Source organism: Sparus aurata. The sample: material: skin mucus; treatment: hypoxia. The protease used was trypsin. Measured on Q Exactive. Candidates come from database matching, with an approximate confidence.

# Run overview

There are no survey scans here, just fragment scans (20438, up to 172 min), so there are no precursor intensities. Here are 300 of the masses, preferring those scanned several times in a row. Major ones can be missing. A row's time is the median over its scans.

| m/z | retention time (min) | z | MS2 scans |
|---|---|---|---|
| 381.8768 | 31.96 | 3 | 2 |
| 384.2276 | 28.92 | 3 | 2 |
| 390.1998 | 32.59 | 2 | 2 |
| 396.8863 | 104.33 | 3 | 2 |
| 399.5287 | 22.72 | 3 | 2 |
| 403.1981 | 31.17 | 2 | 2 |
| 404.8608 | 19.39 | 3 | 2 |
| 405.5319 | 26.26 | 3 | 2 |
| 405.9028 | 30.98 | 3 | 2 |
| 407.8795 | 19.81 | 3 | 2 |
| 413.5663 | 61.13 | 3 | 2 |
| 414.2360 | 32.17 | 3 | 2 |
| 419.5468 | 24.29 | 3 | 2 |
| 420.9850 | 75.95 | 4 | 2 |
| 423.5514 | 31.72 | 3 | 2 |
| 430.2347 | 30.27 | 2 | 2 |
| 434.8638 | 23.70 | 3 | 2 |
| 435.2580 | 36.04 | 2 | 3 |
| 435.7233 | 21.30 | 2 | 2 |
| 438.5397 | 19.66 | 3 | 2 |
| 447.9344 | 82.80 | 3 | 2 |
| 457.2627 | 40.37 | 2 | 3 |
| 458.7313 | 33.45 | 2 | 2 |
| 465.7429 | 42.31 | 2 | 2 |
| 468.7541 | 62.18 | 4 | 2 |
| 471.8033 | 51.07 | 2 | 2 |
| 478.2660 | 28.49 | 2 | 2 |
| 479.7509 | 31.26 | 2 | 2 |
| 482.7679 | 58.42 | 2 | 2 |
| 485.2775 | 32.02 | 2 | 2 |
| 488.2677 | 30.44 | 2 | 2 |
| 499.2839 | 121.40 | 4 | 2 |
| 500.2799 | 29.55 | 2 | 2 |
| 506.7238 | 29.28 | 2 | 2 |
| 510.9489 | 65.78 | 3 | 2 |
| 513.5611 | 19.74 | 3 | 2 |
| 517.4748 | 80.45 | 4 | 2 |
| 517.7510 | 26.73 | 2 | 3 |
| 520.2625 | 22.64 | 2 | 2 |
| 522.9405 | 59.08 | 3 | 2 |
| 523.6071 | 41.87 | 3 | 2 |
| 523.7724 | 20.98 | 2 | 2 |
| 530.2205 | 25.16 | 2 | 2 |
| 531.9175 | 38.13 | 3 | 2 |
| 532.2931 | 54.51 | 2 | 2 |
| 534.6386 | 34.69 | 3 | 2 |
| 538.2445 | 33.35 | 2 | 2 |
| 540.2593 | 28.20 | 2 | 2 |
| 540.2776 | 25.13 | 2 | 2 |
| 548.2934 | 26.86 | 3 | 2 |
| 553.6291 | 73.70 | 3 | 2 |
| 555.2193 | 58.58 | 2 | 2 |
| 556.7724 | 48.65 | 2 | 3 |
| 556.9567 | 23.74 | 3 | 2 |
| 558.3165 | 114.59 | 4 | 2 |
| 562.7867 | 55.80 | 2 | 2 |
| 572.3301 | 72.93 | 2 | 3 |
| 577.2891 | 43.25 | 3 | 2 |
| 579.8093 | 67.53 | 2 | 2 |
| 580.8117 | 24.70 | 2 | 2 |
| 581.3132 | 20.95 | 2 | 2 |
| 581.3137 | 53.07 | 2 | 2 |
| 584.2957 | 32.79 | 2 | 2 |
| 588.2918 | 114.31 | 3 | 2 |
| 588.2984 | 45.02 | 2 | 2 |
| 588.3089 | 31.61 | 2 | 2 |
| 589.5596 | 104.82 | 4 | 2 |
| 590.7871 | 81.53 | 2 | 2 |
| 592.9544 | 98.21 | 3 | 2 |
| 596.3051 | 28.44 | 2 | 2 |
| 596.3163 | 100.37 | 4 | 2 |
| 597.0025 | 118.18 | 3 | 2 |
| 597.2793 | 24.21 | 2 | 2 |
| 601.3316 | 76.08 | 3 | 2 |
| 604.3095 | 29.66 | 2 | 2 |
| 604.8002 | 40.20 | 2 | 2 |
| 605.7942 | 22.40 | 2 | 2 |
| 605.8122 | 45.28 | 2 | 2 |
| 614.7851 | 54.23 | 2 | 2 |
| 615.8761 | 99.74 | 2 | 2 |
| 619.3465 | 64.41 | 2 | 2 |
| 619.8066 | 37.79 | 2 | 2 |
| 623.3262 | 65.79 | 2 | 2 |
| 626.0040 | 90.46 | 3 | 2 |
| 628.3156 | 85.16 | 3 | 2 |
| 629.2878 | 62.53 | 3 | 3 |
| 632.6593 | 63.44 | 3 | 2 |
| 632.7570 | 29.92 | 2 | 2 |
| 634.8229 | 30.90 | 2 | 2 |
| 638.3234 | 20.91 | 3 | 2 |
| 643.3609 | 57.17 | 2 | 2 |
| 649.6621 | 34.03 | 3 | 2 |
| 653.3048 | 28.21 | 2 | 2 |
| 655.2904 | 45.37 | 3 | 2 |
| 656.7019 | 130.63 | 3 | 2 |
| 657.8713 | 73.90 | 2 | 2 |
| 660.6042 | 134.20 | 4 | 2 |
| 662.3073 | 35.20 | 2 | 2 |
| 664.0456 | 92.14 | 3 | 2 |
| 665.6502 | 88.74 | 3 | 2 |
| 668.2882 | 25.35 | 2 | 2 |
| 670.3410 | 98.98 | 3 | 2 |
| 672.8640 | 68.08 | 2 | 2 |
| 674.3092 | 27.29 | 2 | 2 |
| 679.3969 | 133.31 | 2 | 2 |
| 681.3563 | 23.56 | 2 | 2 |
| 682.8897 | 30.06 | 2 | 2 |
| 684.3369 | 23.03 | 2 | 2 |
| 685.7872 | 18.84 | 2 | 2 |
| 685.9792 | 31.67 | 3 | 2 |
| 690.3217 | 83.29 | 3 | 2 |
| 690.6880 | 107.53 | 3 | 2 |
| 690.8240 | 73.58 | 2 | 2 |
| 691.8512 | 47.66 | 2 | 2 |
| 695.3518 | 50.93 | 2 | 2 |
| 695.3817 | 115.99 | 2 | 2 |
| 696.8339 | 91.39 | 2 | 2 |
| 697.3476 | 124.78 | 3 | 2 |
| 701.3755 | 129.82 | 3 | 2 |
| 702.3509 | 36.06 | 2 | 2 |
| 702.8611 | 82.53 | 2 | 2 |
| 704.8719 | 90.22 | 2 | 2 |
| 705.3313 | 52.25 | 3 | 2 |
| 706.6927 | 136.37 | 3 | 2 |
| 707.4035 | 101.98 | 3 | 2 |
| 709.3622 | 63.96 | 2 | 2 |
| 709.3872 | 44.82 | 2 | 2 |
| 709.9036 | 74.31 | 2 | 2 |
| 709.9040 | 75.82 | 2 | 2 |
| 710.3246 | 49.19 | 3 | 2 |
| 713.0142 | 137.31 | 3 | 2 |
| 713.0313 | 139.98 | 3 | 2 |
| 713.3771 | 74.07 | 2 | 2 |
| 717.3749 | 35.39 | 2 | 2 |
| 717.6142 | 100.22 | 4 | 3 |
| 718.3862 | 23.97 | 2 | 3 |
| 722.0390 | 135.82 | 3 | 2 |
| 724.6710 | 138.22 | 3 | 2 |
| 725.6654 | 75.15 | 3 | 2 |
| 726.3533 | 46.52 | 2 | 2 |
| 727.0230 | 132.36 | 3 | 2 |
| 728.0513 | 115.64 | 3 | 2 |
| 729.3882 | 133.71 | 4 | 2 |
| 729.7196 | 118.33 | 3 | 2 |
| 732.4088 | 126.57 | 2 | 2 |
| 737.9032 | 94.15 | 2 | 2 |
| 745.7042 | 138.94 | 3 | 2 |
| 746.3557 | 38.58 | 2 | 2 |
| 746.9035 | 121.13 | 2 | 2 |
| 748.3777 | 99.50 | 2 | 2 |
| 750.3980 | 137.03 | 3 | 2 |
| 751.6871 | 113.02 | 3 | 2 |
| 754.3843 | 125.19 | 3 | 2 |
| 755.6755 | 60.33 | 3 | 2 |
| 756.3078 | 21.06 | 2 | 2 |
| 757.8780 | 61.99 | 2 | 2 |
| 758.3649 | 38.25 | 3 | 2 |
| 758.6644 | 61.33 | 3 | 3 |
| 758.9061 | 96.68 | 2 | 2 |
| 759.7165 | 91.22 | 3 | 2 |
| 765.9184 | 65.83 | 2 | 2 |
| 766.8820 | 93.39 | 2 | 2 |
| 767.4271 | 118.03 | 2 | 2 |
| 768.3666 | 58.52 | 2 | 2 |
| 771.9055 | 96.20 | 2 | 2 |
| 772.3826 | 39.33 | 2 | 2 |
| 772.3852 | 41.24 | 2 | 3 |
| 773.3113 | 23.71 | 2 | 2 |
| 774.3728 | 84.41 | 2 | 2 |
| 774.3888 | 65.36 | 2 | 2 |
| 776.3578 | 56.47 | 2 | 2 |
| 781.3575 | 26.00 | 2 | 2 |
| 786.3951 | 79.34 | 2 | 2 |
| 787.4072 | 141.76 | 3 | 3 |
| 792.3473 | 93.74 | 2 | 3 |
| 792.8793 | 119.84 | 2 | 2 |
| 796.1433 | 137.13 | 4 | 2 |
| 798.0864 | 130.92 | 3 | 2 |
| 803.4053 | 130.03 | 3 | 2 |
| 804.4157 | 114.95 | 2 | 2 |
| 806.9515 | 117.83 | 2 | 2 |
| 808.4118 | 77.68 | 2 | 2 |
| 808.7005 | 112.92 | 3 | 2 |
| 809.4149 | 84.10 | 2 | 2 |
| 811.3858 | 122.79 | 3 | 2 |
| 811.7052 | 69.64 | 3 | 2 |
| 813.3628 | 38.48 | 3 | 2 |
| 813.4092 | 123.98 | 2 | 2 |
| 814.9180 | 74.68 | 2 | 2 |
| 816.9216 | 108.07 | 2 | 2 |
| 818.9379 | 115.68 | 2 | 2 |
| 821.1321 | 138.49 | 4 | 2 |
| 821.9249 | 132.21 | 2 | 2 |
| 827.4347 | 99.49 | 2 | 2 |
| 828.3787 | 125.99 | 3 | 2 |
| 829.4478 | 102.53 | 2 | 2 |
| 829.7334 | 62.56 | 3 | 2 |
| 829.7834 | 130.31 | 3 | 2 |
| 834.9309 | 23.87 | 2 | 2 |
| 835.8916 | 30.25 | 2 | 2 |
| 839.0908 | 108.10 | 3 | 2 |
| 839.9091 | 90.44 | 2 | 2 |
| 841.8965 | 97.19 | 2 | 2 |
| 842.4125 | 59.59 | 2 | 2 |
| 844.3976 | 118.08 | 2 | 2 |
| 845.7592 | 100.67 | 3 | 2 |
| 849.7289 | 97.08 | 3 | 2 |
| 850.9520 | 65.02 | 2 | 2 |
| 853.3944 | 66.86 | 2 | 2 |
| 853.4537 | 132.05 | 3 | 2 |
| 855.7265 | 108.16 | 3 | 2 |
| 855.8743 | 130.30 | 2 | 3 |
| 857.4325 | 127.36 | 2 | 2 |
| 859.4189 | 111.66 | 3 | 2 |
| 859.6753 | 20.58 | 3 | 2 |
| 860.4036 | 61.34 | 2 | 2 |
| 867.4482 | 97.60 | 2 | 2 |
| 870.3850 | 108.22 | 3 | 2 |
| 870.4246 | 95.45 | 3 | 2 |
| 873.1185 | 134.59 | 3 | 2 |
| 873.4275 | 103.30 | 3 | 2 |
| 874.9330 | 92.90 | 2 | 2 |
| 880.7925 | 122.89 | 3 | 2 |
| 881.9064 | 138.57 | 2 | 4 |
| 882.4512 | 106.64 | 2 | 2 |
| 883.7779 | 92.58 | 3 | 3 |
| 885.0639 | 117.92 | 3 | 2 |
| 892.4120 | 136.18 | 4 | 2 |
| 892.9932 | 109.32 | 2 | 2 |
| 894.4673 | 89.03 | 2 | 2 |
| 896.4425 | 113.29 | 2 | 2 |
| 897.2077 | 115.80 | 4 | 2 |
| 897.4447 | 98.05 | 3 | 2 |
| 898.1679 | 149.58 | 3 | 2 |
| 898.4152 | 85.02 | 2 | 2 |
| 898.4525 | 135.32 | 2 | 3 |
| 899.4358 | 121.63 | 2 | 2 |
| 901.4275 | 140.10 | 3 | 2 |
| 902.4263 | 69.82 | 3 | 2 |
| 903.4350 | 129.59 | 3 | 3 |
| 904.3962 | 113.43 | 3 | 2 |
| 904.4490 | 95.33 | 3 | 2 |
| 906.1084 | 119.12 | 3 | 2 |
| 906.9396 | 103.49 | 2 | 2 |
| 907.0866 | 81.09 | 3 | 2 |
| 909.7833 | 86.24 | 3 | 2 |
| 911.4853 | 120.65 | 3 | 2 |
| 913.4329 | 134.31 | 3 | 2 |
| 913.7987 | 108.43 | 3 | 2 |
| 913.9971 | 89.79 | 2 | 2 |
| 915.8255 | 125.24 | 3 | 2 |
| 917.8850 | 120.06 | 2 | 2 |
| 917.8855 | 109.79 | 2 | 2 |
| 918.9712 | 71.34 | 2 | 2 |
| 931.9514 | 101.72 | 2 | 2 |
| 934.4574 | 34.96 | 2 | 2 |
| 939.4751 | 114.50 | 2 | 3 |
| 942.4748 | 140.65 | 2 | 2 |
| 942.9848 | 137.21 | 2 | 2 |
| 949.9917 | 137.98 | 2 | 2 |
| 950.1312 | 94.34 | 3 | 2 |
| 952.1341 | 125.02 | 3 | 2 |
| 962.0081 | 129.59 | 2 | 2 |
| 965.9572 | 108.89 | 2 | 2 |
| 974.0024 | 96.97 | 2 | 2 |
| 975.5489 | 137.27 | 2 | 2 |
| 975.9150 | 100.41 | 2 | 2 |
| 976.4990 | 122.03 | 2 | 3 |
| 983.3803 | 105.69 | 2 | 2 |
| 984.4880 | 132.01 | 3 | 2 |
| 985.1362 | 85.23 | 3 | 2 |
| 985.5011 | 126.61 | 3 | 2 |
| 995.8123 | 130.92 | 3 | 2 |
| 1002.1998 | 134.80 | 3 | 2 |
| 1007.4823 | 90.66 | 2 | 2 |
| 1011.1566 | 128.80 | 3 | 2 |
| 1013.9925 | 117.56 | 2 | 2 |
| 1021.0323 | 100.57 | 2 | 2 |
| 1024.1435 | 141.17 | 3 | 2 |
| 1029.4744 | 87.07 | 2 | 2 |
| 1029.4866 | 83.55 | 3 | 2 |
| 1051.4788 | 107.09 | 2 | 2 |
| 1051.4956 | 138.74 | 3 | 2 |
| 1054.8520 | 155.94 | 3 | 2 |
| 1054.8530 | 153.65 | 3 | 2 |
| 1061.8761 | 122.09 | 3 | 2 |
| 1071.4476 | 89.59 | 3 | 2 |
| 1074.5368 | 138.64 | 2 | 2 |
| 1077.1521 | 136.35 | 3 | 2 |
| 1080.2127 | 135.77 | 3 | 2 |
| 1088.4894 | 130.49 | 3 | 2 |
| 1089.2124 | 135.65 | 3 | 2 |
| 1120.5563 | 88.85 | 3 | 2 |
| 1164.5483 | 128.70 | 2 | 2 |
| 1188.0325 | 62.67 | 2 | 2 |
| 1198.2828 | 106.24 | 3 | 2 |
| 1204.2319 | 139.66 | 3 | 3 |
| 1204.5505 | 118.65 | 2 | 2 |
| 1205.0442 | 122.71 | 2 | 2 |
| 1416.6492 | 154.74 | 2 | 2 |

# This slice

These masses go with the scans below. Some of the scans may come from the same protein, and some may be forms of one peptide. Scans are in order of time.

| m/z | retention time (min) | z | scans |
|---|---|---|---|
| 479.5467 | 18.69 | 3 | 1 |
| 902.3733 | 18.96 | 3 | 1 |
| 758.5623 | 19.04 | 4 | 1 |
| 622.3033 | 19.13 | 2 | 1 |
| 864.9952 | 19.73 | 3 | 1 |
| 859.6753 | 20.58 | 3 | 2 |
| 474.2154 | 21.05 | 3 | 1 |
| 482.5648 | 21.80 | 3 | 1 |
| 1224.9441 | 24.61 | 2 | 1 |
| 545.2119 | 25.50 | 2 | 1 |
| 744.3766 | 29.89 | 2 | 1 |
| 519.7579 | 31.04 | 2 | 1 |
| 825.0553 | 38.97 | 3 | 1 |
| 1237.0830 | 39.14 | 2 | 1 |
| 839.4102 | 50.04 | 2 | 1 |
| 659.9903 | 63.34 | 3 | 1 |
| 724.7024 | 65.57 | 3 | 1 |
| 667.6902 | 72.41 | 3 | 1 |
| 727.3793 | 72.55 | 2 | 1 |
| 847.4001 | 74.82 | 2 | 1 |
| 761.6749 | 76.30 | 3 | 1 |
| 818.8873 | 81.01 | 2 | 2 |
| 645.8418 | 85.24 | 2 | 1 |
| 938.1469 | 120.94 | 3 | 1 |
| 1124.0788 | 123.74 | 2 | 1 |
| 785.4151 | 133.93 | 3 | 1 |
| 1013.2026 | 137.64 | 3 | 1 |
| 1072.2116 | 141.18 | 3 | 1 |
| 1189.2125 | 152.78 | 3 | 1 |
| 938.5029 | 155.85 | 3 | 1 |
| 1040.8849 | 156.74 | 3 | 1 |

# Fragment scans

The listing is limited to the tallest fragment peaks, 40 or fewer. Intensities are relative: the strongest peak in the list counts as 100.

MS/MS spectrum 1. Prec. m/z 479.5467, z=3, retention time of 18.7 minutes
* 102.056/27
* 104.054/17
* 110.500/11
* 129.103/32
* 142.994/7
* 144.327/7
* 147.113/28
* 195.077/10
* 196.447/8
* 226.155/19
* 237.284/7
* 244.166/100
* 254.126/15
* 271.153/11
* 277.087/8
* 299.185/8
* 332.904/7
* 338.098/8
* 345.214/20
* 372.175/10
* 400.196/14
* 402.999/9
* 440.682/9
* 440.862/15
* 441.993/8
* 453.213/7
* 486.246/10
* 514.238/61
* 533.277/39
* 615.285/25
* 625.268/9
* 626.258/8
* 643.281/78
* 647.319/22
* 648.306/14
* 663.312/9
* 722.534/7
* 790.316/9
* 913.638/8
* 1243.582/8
ID: NRENEM[Oxidation]NGMTPK 0.99
Source protein: Signal transducer and activator of transcription (STAT1, A0A671XHP9)
Matched peaks:
* 102.056 = Imm-E
* 104.054 = Imm-M
* 129.103 = y1-H2O
* 147.113 = y1
* 226.155 = y2-H2O
* 244.166 = y2
* 254.126 = b2-NH3
* 271.153 = b2
* 277.087 = EM[Oxidation] internal
* 345.214 = y3
* 400.196 = b3
* 486.246 = a4
* 514.238 = b4
* 533.277 = y5
* 615.285 = a5
* 625.268 = b5-H2O
* 626.258 = b5-NH3
* 643.281 = b5
* 647.319 = y6
* 790.316 = b6

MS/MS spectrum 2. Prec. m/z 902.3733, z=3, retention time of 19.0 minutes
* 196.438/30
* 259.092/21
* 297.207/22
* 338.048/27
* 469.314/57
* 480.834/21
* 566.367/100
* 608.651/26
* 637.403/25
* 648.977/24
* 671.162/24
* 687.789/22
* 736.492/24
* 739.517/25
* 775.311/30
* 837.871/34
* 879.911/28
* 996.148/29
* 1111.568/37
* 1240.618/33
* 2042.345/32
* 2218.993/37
ID: KAESEDDDDDSEEESEEEAPPPKK 0.90
Source protein: Nucleolin (ncl, A0A671Z3U5)
Matched peaks:
* 259.092 = EE internal
* 469.314 = y4
* 566.367 = y5
* 637.403 = y6
* 775.311 = b7
* 1111.568 = y10
* 1240.618 = y11

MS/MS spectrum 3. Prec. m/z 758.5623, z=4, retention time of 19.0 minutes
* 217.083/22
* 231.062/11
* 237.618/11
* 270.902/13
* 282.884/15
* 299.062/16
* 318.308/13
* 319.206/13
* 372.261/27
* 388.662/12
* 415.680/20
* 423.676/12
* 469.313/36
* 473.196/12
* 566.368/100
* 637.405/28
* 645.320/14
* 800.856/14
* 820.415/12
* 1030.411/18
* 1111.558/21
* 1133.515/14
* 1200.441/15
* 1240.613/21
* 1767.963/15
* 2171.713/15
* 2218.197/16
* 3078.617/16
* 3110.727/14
ID: AAPAKESSDDDDDDDDEESEEEAPPPKK 0.90
Source protein: Nucleolin (ncl, A0A671Z3U5)
Matched peaks:
* 217.083 = ES internal
* 231.062 = DD internal
* 319.206 = y6²⁺
* 372.261 = y3
* 469.313 = y4
* 566.368 = y5
* 637.405 = y6
* 1030.411 = y18²⁺
* 1111.558 = y10
* 1240.613 = y11

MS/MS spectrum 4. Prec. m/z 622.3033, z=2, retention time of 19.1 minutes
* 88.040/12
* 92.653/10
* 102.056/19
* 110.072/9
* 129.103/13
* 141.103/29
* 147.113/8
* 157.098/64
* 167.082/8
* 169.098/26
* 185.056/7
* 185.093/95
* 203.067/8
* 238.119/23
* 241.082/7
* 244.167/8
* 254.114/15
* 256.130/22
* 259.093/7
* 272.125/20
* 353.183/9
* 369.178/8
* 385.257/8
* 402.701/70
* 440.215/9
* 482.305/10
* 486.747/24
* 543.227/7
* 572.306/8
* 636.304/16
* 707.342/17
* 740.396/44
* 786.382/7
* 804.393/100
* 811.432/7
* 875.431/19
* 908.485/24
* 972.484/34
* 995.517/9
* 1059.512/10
ID: SPSPAPAGTM[Oxidation]SPK 0.99
Source protein: Huntingtin-interacting protein 1-related protein (HIP1R, A0A671UVC0)
Matched peaks:
* 129.103 = y1-H2O
* 141.103 = PA-CO internal
* 147.113 = y1
* 157.098 = a2
* 167.082 = b2-H2O
* 169.098 = PA internal
* 185.093 = b2
* 238.119 = SPA-H2O internal
* 244.167 = y2
* 254.114 = b3-H2O
* 256.130 = SPA internal
* 272.125 = b3
* 353.183 = PSPA internal
* 369.178 = b4
* 402.701 = y8²⁺
* 440.215 = b5
* 486.747 = y10²⁺
* 572.306 = y6-CH4SO
* 636.304 = y6
* 707.342 = y7
* 740.396 = y8-CH4SO
* 786.382 = y8-H2O
* 804.393 = y8
* 811.432 = y9-CH4SO
* 875.431 = y9
* 908.485 = y10-CH4SO
* 972.484 = y10
* 995.517 = y11-CH4SO
* 1059.512 = y11

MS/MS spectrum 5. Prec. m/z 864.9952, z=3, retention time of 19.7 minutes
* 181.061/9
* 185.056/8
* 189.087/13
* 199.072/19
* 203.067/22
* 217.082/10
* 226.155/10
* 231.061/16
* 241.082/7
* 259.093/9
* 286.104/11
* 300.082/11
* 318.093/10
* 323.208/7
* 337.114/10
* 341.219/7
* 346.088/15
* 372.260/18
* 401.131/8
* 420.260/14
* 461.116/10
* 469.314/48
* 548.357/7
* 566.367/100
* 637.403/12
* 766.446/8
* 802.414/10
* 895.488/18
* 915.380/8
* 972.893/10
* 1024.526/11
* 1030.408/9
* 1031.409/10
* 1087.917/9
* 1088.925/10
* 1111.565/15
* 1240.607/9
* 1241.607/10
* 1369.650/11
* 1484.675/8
Compared with scan 3, the neutral mass is about 438.26 Da lighter. The peaks in common include that scan's y3, y4, y5, y6, y10, y11 and y18²⁺.
ID: ESSDDDDDDDDEESEEEAPPPKK 0.99
Source protein: Nucleolin (ncl, A0A671Z3U5)
Matched peaks:
* 185.056 = SD-H2O internal
* 189.087 = a2
* 199.072 = b2-H2O
* 203.067 = SD internal
* 217.082 = b2
* 226.155 = PK internal
* 231.061 = DD internal
* 241.082 = EE-H2O internal
* 259.093 = EE internal
* 286.104 = b3-H2O
* 300.082 = SDD-H2O internal
* 318.093 = SDD internal
* 323.208 = PPK internal
* 346.088 = DDD internal
* 372.260 = y3
* 401.131 = b4-H2O
* 420.260 = PPPK internal
* 461.116 = DDDD internal
* 469.314 = y4
* 566.367 = y5
* 637.403 = y6
* 766.446 = y7
* 895.488 = y8
* 915.380 = y16²⁺
* 972.893 = y17²⁺
* 1024.526 = y9
* 1030.408 = y18²⁺
* 1087.917 = y19²⁺
* 1111.565 = y10
* 1240.607 = y11
* 1241.607 = y11 13C
* 1369.650 = y12
* 1484.675 = y13

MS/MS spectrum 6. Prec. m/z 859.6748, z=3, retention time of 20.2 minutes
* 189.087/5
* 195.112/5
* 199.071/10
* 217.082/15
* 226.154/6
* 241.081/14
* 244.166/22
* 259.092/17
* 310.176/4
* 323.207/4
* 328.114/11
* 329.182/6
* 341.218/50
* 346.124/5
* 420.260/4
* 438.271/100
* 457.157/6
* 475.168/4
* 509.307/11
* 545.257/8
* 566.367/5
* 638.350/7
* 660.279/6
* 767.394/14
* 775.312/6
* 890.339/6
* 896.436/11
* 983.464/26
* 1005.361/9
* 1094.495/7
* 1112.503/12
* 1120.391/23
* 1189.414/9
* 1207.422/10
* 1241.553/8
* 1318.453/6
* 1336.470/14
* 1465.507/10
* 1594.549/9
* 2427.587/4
Against scan 2, the neutral mass is about 128.10 Da lighter. Shared peaks include that scan's b7. Shifted by that mass: scan 2's y4 to 341.218 (y3 here), y5 to 438.271 (y4 here), y6 to 509.307 (y5 here), y10 to 983.464 (y9 here), y11 to 1112.503 (y10 here).
ID: KAESEDDDDDSEEESEEEAPPPK 0.99
Source protein: Nucleolin (ncl, A0A671Z3U5)
Matched peaks:
* 189.087 = ES-CO internal
* 195.112 = PP internal
* 199.071 = ES-H2O internal
* 217.082 = ES internal
* 226.154 = y2-H2O
* 241.081 = EE-H2O internal
* 244.166 = y2
* 259.092 = EE internal
* 323.207 = y3-H2O
* 328.114 = ESE-H2O internal
* 329.182 = b3
* 341.218 = y3
* 346.124 = ESE internal
* 420.260 = y4-H2O
* 438.271 = y4
* 475.168 = SEEE internal
* 509.307 = y5
* 545.257 = b5
* 638.350 = y6
* 660.279 = b6
* 767.394 = y7
* 775.312 = b7
* 890.339 = b8
* 896.436 = y8
* 983.464 = y9
* 1005.361 = b9
* 1094.495 = y10-H2O
* 1112.503 = y10
* 1120.391 = b10
* 1189.414 = b11-H2O
* 1207.422 = b11
* 1241.553 = y11
* 1318.453 = b12-H2O
* 1336.470 = b12
* 1465.507 = b13
* 1594.549 = b14

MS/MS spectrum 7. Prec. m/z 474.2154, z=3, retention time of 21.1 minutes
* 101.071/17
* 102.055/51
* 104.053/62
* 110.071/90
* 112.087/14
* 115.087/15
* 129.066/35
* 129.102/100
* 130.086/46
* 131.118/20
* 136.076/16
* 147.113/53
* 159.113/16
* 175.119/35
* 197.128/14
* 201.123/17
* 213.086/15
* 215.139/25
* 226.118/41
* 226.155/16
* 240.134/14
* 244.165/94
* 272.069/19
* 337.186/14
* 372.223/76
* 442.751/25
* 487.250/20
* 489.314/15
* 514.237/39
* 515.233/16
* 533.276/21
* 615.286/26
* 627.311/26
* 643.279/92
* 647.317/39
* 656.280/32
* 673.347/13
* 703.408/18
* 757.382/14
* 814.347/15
Relative to scan 1, the neutral mass is about 15.99 Da lighter. Shared peaks include scan 1's b4, b5, y1, y2, y5 and y6.
ID: NRENEMNGMTPK 0.99
Source protein: Signal transducer and activator of transcription (STAT1, A0A671XHP9)
Matched peaks:
* 102.055 = Imm-E
* 104.053 = Imm-M
* 112.087 = Imm-R-NH3
* 129.102 = y1-H2O
* 130.086 = y1-NH3
* 147.113 = y1
* 226.155 = y2-H2O
* 244.165 = y2
* 514.237 = b4
* 533.276 = y5
* 615.286 = a5
* 643.279 = b5
* 647.317 = y6

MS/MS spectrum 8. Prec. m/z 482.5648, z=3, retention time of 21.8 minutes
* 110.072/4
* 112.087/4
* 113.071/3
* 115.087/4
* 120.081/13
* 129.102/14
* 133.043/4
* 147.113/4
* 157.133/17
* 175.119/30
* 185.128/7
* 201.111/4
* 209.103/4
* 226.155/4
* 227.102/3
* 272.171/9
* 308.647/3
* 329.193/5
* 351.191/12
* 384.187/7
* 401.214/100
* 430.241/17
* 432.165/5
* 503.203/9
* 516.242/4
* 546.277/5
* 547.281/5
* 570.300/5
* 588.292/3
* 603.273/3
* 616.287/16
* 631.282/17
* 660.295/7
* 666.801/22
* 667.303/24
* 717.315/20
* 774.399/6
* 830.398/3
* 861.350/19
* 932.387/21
ID: LAC[Carbamidomethyl]RDIGGSDPER 0.99
Source protein: Zgc:152830 (zgc:152830, A0A671U9K6)
Matched peaks:
* 112.087 = Imm-R-NH3
* 133.043 = Imm-C(cam)
* 157.133 = a2
* 175.119 = y1
* 185.128 = b2
* 201.111 = y3²⁺
* 227.102 = PE internal
* 308.647 = b5²⁺
* 384.187 = y3-NH3
* 401.214 = y3
* 432.165 = C[Carbamidomethyl]RD internal
* 503.203 = AC[Carbamidomethyl]RD internal
* 516.242 = y4
* 588.292 = a5
* 603.273 = y5
* 616.287 = b5
* 631.282 = y11²⁺
* 660.295 = y6
* 666.801 = y12²⁺
* 667.303 = y12²⁺ 13C
* 717.315 = y7
* 830.398 = y8

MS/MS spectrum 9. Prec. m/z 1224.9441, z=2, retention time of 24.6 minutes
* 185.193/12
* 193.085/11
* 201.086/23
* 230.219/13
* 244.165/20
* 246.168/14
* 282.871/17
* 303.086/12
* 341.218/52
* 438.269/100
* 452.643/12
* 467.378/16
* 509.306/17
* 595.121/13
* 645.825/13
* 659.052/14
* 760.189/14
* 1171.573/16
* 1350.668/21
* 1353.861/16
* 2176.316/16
ID: AEESDDDDDDDDESEEEAPPPK 0.60
Source protein: Nucleolin (ncl, A0A671Z3U5), if the peptide is right
Matched peaks:
* 201.086 = b2
* 244.165 = y2
* 341.218 = y3
* 438.269 = y4
* 509.306 = y5

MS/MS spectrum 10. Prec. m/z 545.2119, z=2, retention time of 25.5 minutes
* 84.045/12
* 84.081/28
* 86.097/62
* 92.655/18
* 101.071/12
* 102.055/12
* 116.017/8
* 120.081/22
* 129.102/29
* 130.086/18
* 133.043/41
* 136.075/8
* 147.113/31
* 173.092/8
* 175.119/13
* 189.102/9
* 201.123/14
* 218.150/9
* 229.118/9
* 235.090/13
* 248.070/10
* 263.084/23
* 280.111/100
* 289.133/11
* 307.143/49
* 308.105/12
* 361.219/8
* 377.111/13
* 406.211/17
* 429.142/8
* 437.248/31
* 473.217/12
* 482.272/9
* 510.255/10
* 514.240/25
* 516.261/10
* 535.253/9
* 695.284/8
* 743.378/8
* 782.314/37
ID: C[Carbamidomethyl]FSC[Carbamidomethyl]EVC[Carbamidomethyl]K 0.99
Source protein: LIM and SH3 domain protein 1 (LASP1, A0A671W8L0)
Matched peaks:
* 84.045 = Imm-E-H2O
* 84.081 = Imm-K-NH3
* 102.055 = Imm-E
* 120.081 = Imm-F
* 129.102 = y1-H2O
* 130.086 = y1-NH3
* 133.043 = a1
* 147.113 = y1
* 201.123 = EV-CO internal
* 229.118 = EV internal
* 248.070 = SC[Carbamidomethyl] internal
* 280.111 = a2
* 289.133 = y2-H2O
* 307.143 = y2
* 308.105 = b2
* 377.111 = SC[Carbamidomethyl]E internal
* 406.211 = y3
* 535.253 = y4
* 695.284 = y5
* 782.314 = y6

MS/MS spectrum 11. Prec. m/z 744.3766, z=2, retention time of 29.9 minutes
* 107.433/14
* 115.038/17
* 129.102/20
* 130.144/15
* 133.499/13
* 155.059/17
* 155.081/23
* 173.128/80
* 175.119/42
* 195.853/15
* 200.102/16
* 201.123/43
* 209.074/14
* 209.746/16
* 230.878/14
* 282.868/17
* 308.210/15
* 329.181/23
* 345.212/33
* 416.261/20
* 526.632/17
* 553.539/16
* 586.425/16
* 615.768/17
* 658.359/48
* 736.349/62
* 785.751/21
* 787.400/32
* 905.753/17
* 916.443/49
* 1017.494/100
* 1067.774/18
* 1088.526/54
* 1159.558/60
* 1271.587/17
ID: SIQAATEENQQLR 0.99
Source protein: Si:ch211-220f16.2 (A0A671XRT6)
Matched peaks:
* 173.128 = a2
* 175.119 = y1
* 200.102 = QA internal
* 201.123 = b2
* 329.181 = b3
* 416.261 = y3
* 658.359 = y5
* 787.400 = y6
* 916.443 = y7
* 1017.494 = y8
* 1088.526 = y9
* 1159.558 = y10

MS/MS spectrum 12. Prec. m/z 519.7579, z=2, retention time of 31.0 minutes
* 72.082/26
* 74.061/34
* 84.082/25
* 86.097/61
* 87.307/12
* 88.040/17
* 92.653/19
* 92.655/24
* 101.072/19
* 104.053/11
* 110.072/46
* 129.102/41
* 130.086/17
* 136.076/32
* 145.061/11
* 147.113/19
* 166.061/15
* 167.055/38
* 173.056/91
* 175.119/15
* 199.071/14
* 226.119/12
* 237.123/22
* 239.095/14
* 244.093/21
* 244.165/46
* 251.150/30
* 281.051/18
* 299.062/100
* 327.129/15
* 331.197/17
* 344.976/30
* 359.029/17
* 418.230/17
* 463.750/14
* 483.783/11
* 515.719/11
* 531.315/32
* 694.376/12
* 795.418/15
ID: DGATYISSPK 0.99
Source protein: Serine peptidase inhibitor, Kunitz type 1 a (spint1a, A0A671XD07)
Matched peaks:
* 74.061 = Imm-T
* 84.082 = Imm-K-NH3
* 86.097 = Imm-L/I
* 88.040 = a1
* 129.102 = y1-H2O
* 130.086 = y1-NH3
* 136.076 = Imm-Y
* 145.061 = a2
* 147.113 = y1
* 173.056 = b2
* 244.093 = b3
* 244.165 = y2
* 327.129 = b4-H2O
* 331.197 = y3
* 418.230 = y4
* 531.315 = y5
* 694.376 = y6
* 795.418 = y7

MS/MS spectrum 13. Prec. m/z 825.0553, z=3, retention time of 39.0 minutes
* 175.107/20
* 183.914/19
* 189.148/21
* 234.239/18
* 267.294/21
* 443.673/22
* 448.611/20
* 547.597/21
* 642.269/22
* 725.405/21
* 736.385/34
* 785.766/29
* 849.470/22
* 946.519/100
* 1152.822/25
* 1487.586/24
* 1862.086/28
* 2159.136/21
ID: TTTASDTASNTSTNSSPLSSSTINK 0.60
Source protein: PDS5 cohesin associated factor A (PDS5A, A0A671TFZ7), if the peptide is right
Matched peaks:
* 175.107 = a2
* 736.385 = y7
* 849.470 = y8
* 946.519 = y9

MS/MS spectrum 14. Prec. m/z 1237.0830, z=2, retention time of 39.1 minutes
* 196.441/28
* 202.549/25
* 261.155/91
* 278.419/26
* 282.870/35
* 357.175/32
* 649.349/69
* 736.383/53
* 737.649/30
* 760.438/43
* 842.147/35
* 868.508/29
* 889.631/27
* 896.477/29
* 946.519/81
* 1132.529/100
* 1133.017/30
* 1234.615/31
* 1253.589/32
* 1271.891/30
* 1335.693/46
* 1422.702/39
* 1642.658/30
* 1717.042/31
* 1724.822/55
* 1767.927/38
ID: TTTASDTASNTSTNSSPLSSSTINK 0.90
Source protein: PDS5 cohesin associated factor A (PDS5A, A0A671TFZ7)
Matched peaks:
* 261.155 = y2
* 357.175 = b4-H2O
* 649.349 = y6
* 736.383 = y7
* 946.519 = y9
* 1234.615 = y12
* 1422.702 = y14
* 1724.822 = y17

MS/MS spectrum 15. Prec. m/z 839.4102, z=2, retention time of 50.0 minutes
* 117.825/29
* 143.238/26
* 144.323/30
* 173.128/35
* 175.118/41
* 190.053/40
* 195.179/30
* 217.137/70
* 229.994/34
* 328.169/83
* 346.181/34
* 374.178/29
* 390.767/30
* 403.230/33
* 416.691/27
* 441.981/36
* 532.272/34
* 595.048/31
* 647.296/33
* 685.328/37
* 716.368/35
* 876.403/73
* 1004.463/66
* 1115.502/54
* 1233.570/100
ID: MLTVTQQTQDEVER 0.99
Source protein: Huntingtin-interacting protein 1-related protein (HIP1R, A0A671UVC0)
Matched peaks:
* 175.118 = y1
* 217.137 = a2
* 328.169 = b3-H2O
* 346.181 = b3
* 403.230 = y3
* 532.272 = y4
* 647.296 = y5
* 876.403 = y7
* 1004.463 = y8
* 1115.502 = y9-NH3
* 1233.570 = y10

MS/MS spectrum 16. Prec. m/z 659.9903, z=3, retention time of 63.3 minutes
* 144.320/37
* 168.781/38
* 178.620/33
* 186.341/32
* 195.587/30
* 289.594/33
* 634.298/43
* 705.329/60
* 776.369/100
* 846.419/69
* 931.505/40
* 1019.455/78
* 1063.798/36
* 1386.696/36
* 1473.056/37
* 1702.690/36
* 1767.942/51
ID: QRFTGQQINEAAC[Carbamidomethyl]DLAR 0.90
Source protein: Betaine-homocysteine methyltransferase (LOC115592654, A0A671VFF0)
Matched peaks:
* 634.298 = y5
* 705.329 = y6
* 776.369 = y7
* 846.419 = b7
* 1019.455 = y9

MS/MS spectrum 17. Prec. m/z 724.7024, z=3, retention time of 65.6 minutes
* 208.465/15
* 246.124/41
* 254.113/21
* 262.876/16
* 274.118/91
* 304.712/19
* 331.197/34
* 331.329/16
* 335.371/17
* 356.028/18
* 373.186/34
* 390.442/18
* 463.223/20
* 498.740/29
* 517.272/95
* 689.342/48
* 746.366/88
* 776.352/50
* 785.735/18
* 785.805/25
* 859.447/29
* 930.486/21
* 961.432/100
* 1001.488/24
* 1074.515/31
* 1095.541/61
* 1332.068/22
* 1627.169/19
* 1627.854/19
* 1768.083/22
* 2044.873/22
ID: VAVEERDPAGAFALGPSSSPSK 0.90
Source protein: GTPase-activating protein and VPS9 domain-containing protein 1 (GAPVD1, A0A671UMW0)
Matched peaks:
* 331.197 = y3
* 689.342 = y7
* 746.366 = y8
* 859.447 = y9
* 930.486 = y10
* 1001.488 = y20²⁺
* 1095.541 = b11

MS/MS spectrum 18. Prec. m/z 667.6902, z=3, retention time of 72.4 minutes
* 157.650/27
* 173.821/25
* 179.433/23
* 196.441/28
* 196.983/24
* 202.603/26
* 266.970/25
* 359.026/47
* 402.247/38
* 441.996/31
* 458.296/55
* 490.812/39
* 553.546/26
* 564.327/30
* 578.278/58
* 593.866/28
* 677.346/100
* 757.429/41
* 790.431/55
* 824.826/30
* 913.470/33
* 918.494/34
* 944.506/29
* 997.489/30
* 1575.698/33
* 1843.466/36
ID: IAEIRTDNLGQIVSTQDK 0.90
Source protein: dipeptidyl-peptidase IV (DPP9, A0A671VDL2)
Matched peaks:
* 578.278 = y5
* 677.346 = y6
* 790.431 = y7
* 913.470 = b8
* 918.494 = y8
* 944.506 = y17²⁺

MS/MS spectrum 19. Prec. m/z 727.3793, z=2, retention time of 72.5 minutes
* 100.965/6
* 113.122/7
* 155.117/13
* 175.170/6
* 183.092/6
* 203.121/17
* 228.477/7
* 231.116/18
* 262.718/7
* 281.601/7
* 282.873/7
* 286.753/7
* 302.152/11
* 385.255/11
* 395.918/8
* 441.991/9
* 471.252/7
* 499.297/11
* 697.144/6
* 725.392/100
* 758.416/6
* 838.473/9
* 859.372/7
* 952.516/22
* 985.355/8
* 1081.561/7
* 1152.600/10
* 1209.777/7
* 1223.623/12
ID: VMAAENIPENPLR 0.99
Source protein: Signal transducer and activator of transcription (STAT1, A0A671XHP9)
Matched peaks:
* 203.121 = a2
* 231.116 = b2
* 302.152 = b3
* 385.255 = y3
* 499.297 = y4
* 725.392 = y6
* 838.473 = y7
* 952.516 = y8
* 1081.561 = y9
* 1152.600 = y10
* 1223.623 = y11

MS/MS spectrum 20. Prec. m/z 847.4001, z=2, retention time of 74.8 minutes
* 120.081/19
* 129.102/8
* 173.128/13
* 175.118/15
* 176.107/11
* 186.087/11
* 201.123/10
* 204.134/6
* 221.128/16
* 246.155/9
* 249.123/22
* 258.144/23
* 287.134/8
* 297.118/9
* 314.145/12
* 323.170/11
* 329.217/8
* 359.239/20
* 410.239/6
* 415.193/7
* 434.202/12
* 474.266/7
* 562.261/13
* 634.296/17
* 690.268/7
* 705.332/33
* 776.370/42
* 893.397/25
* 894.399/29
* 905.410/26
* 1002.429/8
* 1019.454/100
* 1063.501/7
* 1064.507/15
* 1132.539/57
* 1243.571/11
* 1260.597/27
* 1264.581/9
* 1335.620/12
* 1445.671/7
Relative to scan 16, this peptide measures about 284.16 Da lighter. Shared peaks include scan 16's y5, y6, y7 and y9. Shifted by that mass: that scan's b7 to 562.261 (b5 here).
ID: FTGQQINEAAC[Carbamidomethyl]DLAR 0.99
Source protein: Betaine-homocysteine methyltransferase (LOC115592654, A0A671VFF0)
Matched peaks:
* 120.081 = Imm-F
* 175.118 = y1
* 186.087 = GQ internal
* 221.128 = a2
* 246.155 = y2
* 249.123 = b2
* 287.134 = TGQ internal
* 314.145 = GQQ internal
* 359.239 = y3
* 415.193 = TGQQ internal
* 434.202 = b4
* 474.266 = y4
* 562.261 = b5
* 634.296 = y5
* 705.332 = y6
* 776.370 = y7
* 905.410 = y8
* 1002.429 = y9-NH3
* 1019.454 = y9
* 1132.539 = y10
* 1243.571 = y11-NH3
* 1260.597 = y11
* 1445.671 = y13

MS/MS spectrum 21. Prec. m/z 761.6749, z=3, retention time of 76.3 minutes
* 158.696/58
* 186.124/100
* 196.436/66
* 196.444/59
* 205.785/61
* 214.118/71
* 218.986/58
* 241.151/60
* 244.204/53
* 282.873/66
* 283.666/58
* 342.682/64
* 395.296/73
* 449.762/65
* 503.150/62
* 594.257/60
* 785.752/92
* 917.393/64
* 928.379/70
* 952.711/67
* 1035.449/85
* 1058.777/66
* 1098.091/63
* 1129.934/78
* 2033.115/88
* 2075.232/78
ID: NVLTGSADNSC[Carbamidomethyl]RLWDC[Carbamidomethyl]ETGK 0.60
Source protein: Eukaryotic translation initiation factor 3 subunit I (EIF3I, A0A671THB7), if the peptide is right
Matched peaks:
* 186.124 = a2
* 214.118 = b2
* 594.257 = y5
* 928.379 = y16²⁺
* 1035.449 = y18²⁺

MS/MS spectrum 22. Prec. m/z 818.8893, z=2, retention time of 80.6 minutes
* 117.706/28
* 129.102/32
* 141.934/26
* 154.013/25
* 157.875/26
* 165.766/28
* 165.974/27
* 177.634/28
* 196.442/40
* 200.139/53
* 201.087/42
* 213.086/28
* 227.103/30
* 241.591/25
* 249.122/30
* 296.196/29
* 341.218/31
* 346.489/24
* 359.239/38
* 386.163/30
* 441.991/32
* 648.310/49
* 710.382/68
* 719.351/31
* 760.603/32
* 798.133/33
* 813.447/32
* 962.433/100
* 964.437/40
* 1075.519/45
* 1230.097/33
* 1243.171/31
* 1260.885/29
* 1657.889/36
Against scan 20, this peptide measures about 57.02 Da lighter. Shared peaks include scan 20's b2 and y3. Moved by the same mass: that scan's y6 to 648.310, y7 to 719.351, y9 to 962.433, y10 to 1075.519.
ID: FTGQQINEAACDLAR 0.90
Source protein: Betaine-homocysteine methyltransferase (LOC115592654, A0A671VFF0)
Matched peaks:
* 249.122 = b2
* 359.239 = y3
* 386.163 = NEAA internal
* 648.310 = y6
* 719.351 = y7
* 962.433 = y9
* 1075.519 = y10

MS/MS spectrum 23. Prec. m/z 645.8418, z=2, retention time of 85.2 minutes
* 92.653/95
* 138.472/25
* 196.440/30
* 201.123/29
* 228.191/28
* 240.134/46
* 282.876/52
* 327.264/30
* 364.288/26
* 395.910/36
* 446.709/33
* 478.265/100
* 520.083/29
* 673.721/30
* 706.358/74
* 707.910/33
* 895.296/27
ID: VTGVDIPMPYAK 0.90
Source protein: Pyruvate dehydrogenase E1 component subunit beta (PDHB, A0A671XX00)
Matched peaks:
* 201.123 = b2
* 240.134 = b3-H2O
* 478.265 = y4
* 706.358 = y6

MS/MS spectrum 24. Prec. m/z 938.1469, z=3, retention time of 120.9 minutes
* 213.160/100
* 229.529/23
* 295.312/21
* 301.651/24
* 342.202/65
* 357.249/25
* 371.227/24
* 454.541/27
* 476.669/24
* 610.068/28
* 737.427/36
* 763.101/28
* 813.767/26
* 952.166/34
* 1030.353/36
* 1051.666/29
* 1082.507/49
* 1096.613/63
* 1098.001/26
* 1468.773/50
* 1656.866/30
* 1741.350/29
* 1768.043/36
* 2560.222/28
ID: VLEVGGYSNPAAWGVESPYVGSVHPLK 0.60
Source protein: Uncharacterized LOC115578787 (LOC115578787, A0A671VS94), if the peptide is right
Matched peaks:
* 213.160 = b2
* 342.202 = b3
* 357.249 = y3
* 737.427 = y7
* 1096.613 = y10
* 1468.773 = y14

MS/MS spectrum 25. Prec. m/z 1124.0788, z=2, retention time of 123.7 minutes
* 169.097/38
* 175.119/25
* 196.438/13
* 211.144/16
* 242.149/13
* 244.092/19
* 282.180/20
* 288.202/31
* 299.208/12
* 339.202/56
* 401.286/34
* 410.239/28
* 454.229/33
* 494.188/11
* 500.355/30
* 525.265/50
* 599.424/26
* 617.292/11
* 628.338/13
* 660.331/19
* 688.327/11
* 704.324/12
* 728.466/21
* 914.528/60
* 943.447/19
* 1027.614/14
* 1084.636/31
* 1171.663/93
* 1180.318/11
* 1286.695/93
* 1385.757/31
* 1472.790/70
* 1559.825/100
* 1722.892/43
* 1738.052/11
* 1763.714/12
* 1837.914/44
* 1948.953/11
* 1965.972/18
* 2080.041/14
ID: APLQDYSSVDSGLGEEVVILR 0.99
Source protein: Zgc:152830 (zgc:152830, A0A671U9K6)
Matched peaks:
* 169.097 = b2
* 175.119 = y1
* 211.144 = PL internal
* 242.149 = LQ internal
* 244.092 = QD internal
* 282.180 = b3
* 288.202 = y2
* 339.202 = PLQ internal
* 401.286 = y3
* 410.239 = b4
* 454.229 = PLQD internal
* 494.188 = QDYS internal
* 500.355 = y4
* 525.265 = b5
* 599.424 = y5
* 617.292 = PLQDY internal
* 660.331 = a6
* 688.327 = b6
* 704.324 = PLQDYS internal
* 728.466 = y6
* 914.528 = y8
* 943.447 = b9-H2O
* 1027.614 = y9
* 1084.636 = y10
* 1171.663 = y11
* 1286.695 = y12
* 1385.757 = y13
* 1472.790 = y14
* 1559.825 = y15
* 1722.892 = y16
* 1837.914 = y17
* 1948.953 = y18-NH3
* 1965.972 = y18

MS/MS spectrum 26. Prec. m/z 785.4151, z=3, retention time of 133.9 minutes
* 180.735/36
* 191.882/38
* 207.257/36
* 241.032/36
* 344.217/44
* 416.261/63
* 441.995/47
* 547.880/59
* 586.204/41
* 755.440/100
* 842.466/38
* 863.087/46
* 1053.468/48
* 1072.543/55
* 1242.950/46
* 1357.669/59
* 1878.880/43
ID: SNQSLLAGLLGQTDNSPEIIQR 0.60
Source protein: a variant or close relative of NACHT domain-containing protein (A0A671XH63), if the peptide is right
Matched peaks:
* 416.261 = y3
* 755.440 = y6
* 842.466 = y7
* 1357.669 = y12

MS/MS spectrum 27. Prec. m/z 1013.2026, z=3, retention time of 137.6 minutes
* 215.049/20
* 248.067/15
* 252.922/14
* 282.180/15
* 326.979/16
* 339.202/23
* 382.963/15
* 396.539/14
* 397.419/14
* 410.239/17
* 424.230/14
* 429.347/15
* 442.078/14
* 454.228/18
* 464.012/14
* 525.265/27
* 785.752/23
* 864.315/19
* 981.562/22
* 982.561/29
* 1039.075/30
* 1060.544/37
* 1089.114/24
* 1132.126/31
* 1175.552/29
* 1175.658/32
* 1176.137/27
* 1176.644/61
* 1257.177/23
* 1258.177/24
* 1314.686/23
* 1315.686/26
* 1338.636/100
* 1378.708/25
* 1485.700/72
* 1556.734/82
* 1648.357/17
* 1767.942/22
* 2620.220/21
Against scan 25, this peptide measures about 790.44 Da heavier. Recurring here: scan 25's b3, b4 and b5.
ID: APLQDYSSVDSGLGEEVVILRVPGLPGNR 0.90
Source protein: Zgc:152830 (zgc:152830, A0A671U9K6)
Matched peaks:
* 282.180 = b3
* 339.202 = PLQ internal
* 410.239 = b4
* 454.228 = PLQD internal
* 525.265 = b5
* 981.562 = y19²⁺
* 1039.075 = y20²⁺
* 1132.126 = y22²⁺
* 1175.658 = y23²⁺
* 1257.177 = y24²⁺
* 1314.686 = y25²⁺
* 1378.708 = y26²⁺

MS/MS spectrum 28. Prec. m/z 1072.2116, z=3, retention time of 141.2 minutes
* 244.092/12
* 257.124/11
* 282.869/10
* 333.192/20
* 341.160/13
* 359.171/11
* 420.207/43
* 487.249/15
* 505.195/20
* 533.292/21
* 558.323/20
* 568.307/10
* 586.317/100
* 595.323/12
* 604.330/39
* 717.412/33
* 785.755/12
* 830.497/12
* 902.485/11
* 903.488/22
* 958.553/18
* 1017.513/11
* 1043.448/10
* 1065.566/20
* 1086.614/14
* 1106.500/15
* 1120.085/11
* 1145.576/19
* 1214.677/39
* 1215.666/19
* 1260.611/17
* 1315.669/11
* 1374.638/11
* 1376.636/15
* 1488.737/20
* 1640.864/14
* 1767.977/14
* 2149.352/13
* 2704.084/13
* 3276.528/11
ID: KSEAAVPPWVGYNEEETIQQQILALSADK 0.90
Source protein: Synapse-associated protein 1 (SYAP1, A0A671TFG9)
Matched peaks:
* 244.092 = NE internal
* 257.124 = QQ internal
* 420.207 = y4
* 487.249 = b5
* 533.292 = y5
* 558.323 = a6
* 568.307 = b6-H2O
* 586.317 = b6
* 604.330 = y6
* 717.412 = y7
* 830.497 = y8
* 958.553 = y9
* 1065.566 = b10
* 1086.614 = y10
* 1214.677 = y11

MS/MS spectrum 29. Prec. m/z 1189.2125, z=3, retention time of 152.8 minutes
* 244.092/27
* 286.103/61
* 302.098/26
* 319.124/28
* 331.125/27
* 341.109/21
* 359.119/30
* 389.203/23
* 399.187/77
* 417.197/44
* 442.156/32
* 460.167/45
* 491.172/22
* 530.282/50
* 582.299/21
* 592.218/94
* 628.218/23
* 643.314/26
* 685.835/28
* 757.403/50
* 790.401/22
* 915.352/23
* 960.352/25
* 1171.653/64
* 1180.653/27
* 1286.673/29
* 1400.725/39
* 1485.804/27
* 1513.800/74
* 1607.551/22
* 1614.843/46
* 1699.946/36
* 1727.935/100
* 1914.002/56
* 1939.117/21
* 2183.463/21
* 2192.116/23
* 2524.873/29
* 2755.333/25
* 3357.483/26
ID: DSTLIMQLLRDNLTLWTSENQADEGETGDGEN 0.90
Source protein: Tyrosine 3-monooxygenase/tryptophan 5-monooxygenase activation protein beta (YWHAB, A0A671XKB9)
Matched peaks:
* 244.092 = y2-H2O
* 286.103 = b3-H2O
* 302.098 = y3-NH3
* 319.124 = y3
* 331.125 = SEN internal
* 359.119 = GDGE internal
* 389.203 = a4
* 399.187 = b4-H2O
* 417.197 = b4
* 491.172 = y5
* 530.282 = b5
* 592.218 = y6
* 643.314 = b6-H2O
* 757.403 = b13²⁺
* 1171.653 = b10
* 1286.673 = b11
* 1400.725 = b12
* 1485.804 = a13
* 1513.800 = b13
* 1614.843 = b14
* 1699.946 = a15
* 1727.935 = b15
* 1914.002 = b16

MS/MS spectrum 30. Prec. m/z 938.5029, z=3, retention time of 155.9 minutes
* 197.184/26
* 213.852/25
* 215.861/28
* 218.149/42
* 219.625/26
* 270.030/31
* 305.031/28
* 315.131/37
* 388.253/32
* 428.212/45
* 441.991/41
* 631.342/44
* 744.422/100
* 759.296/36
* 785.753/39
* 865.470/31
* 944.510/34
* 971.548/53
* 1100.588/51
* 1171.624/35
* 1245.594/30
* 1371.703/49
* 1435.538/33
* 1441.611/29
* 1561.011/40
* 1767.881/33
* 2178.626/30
ID: LLEEQFALLQGTVAEAENIIQDAVAK 0.90
Source protein: Huntingtin-interacting protein 1-related protein (HIP1R, A0A671UVC0)
Matched peaks:
* 218.149 = y2
* 315.131 = AEN internal
* 388.253 = y4
* 428.212 = AENI internal
* 631.342 = y6
* 744.422 = y7
* 944.510 = b8
* 971.548 = y9
* 1100.588 = y10
* 1171.624 = y11
* 1371.703 = y13

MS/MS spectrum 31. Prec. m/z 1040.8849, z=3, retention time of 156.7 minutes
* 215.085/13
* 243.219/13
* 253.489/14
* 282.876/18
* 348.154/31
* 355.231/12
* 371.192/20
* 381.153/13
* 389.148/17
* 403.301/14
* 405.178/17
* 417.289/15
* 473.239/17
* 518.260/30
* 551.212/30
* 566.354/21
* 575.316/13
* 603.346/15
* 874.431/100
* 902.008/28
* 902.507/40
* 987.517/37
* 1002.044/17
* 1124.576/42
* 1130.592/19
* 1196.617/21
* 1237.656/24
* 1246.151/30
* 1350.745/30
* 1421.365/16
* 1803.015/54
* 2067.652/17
ID: GIAEFIVMAADAEPLEIILHLPLLC[Carbamidomethyl]EDK 0.90
Source protein: NHP2-like protein 1 (SNU13, A0A671TVU0)
Matched peaks:
* 348.154 = AEF internal
* 371.192 = b4
* 389.148 = MAAD internal
* 518.260 = b5
* 551.212 = y4
* 566.354 = PLEII internal
* 874.431 = y7
* 902.008 = y15²⁺
* 902.507 = y15²⁺ 13C
* 987.517 = y8
* 1002.044 = y17²⁺
* 1124.576 = y9
* 1130.592 = y20²⁺
* 1237.656 = y10
* 1350.745 = y11
* 1803.015 = y15

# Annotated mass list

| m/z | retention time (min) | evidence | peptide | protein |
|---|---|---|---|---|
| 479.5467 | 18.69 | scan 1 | NRENEM[Oxidation]NGMTPK | STAT1 |
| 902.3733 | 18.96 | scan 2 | KAESEDDDDDSEEESEEEAPPPKK | ncl |
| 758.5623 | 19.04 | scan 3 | AAPAKESSDDDDDDDDEESEEEAPPPKK | ncl |
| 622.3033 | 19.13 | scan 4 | SPSPAPAGTM[Oxidation]SPK | HIP1R |
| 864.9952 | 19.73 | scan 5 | ESSDDDDDDDDEESEEEAPPPKK | ncl |
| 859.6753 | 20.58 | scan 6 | KAESEDDDDDSEEESEEEAPPPK | ncl |
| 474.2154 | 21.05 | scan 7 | NRENEMNGMTPK | STAT1 |
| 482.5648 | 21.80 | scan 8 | LAC[Carbamidomethyl]RDIGGSDPER | Zgc:152830 (A0A671U9K6) |
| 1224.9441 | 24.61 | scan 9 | AEESDDDDDDDDESEEEAPPPK (uncertain) | ncl, if the peptide is right |
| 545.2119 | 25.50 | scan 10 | C[Carbamidomethyl]FSC[Carbamidomethyl]EVC[Carbamidomethyl]K | LASP1 |
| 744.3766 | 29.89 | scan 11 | SIQAATEENQQLR | Si:ch211-220f16.2 (A0A671XRT6) |
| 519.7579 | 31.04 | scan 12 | DGATYISSPK | spint1a |
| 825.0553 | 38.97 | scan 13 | TTTASDTASNTSTNSSPLSSSTINK (uncertain) | PDS5A, if the peptide is right |
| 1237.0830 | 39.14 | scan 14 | TTTASDTASNTSTNSSPLSSSTINK | PDS5A |
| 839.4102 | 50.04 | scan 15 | MLTVTQQTQDEVER | HIP1R |
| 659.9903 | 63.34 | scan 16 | QRFTGQQINEAAC[Carbamidomethyl]DLAR | Betaine-homocysteine methyltransferase (A0A671VFF0) |
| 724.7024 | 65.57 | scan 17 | VAVEERDPAGAFALGPSSSPSK | GAPVD1 |
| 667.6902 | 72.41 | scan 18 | IAEIRTDNLGQIVSTQDK | DPP9 |
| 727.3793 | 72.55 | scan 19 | VMAAENIPENPLR | STAT1 |
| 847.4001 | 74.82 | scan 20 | FTGQQINEAAC[Carbamidomethyl]DLAR | Betaine-homocysteine methyltransferase (A0A671VFF0) |
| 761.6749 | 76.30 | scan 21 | NVLTGSADNSC[Carbamidomethyl]RLWDC[Carbamidomethyl]ETGK (uncertain) | EIF3I, if the peptide is right |
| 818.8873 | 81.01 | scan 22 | FTGQQINEAACDLAR | Betaine-homocysteine methyltransferase (A0A671VFF0) |
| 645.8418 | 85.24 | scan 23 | VTGVDIPMPYAK | PDHB |
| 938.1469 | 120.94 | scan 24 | VLEVGGYSNPAAWGVESPYVGSVHPLK (uncertain) | Uncharacterized LOC115578787 (A0A671VS94), if the peptide is right |
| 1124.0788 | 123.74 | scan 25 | APLQDYSSVDSGLGEEVVILR | Zgc:152830 (A0A671U9K6) |
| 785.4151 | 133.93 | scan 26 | SNQSLLAGLLGQTDNSPEIIQR (uncertain) | a variant or close relative of NACHT domain-containing protein (A0A671XH63), if the peptide is right |
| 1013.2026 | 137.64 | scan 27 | APLQDYSSVDSGLGEEVVILRVPGLPGNR | Zgc:152830 (A0A671U9K6) |
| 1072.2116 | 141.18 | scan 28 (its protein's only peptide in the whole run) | KSEAAVPPWVGYNEEETIQQQILALSADK | SYAP1 (rests on one peptide) |
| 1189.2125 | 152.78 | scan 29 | DSTLIMQLLRDNLTLWTSENQADEGETGDGEN | YWHAB |
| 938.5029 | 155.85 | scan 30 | LLEEQFALLQGTVAEAENIIQDAVAK | HIP1R |
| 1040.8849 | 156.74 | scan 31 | GIAEFIVMAADAEPLEIILHLPLLC[Carbamidomethyl]EDK | SNU13 |

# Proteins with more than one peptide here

- Scans 1, 7 and 19: 2 peptides of Signal transducer and activator of transcription (STAT1, A0A671XHP9). These scans cover residues 177-188 and 649-661 of its 763 residues.
- Scans 2, 3, 5 and 6: 4 peptides of Nucleolin (ncl, A0A671Z3U5). These scans cover residues 66-89 and 143-170 of its 694 residues. Scan 9 may belong here too.
- Scans 4, 15 and 30: 3 peptides of Huntingtin-interacting protein 1-related protein (HIP1R, A0A671UVC0). These scans cover residues 476-489, 627-652 and 1027-1039 of its 1069 residues.
- Scans 8, 25 and 27: 3 peptides of Zgc:152830 (zgc:152830, A0A671U9K6). These scans cover residues 41-69 and 178-190 of its 517 residues.
- Scans 16, 20 and 22: 2 peptides of Betaine-homocysteine methyltransferase (LOC115592654, A0A671VFF0). These scans cover residues 127-143 of its 440 residues.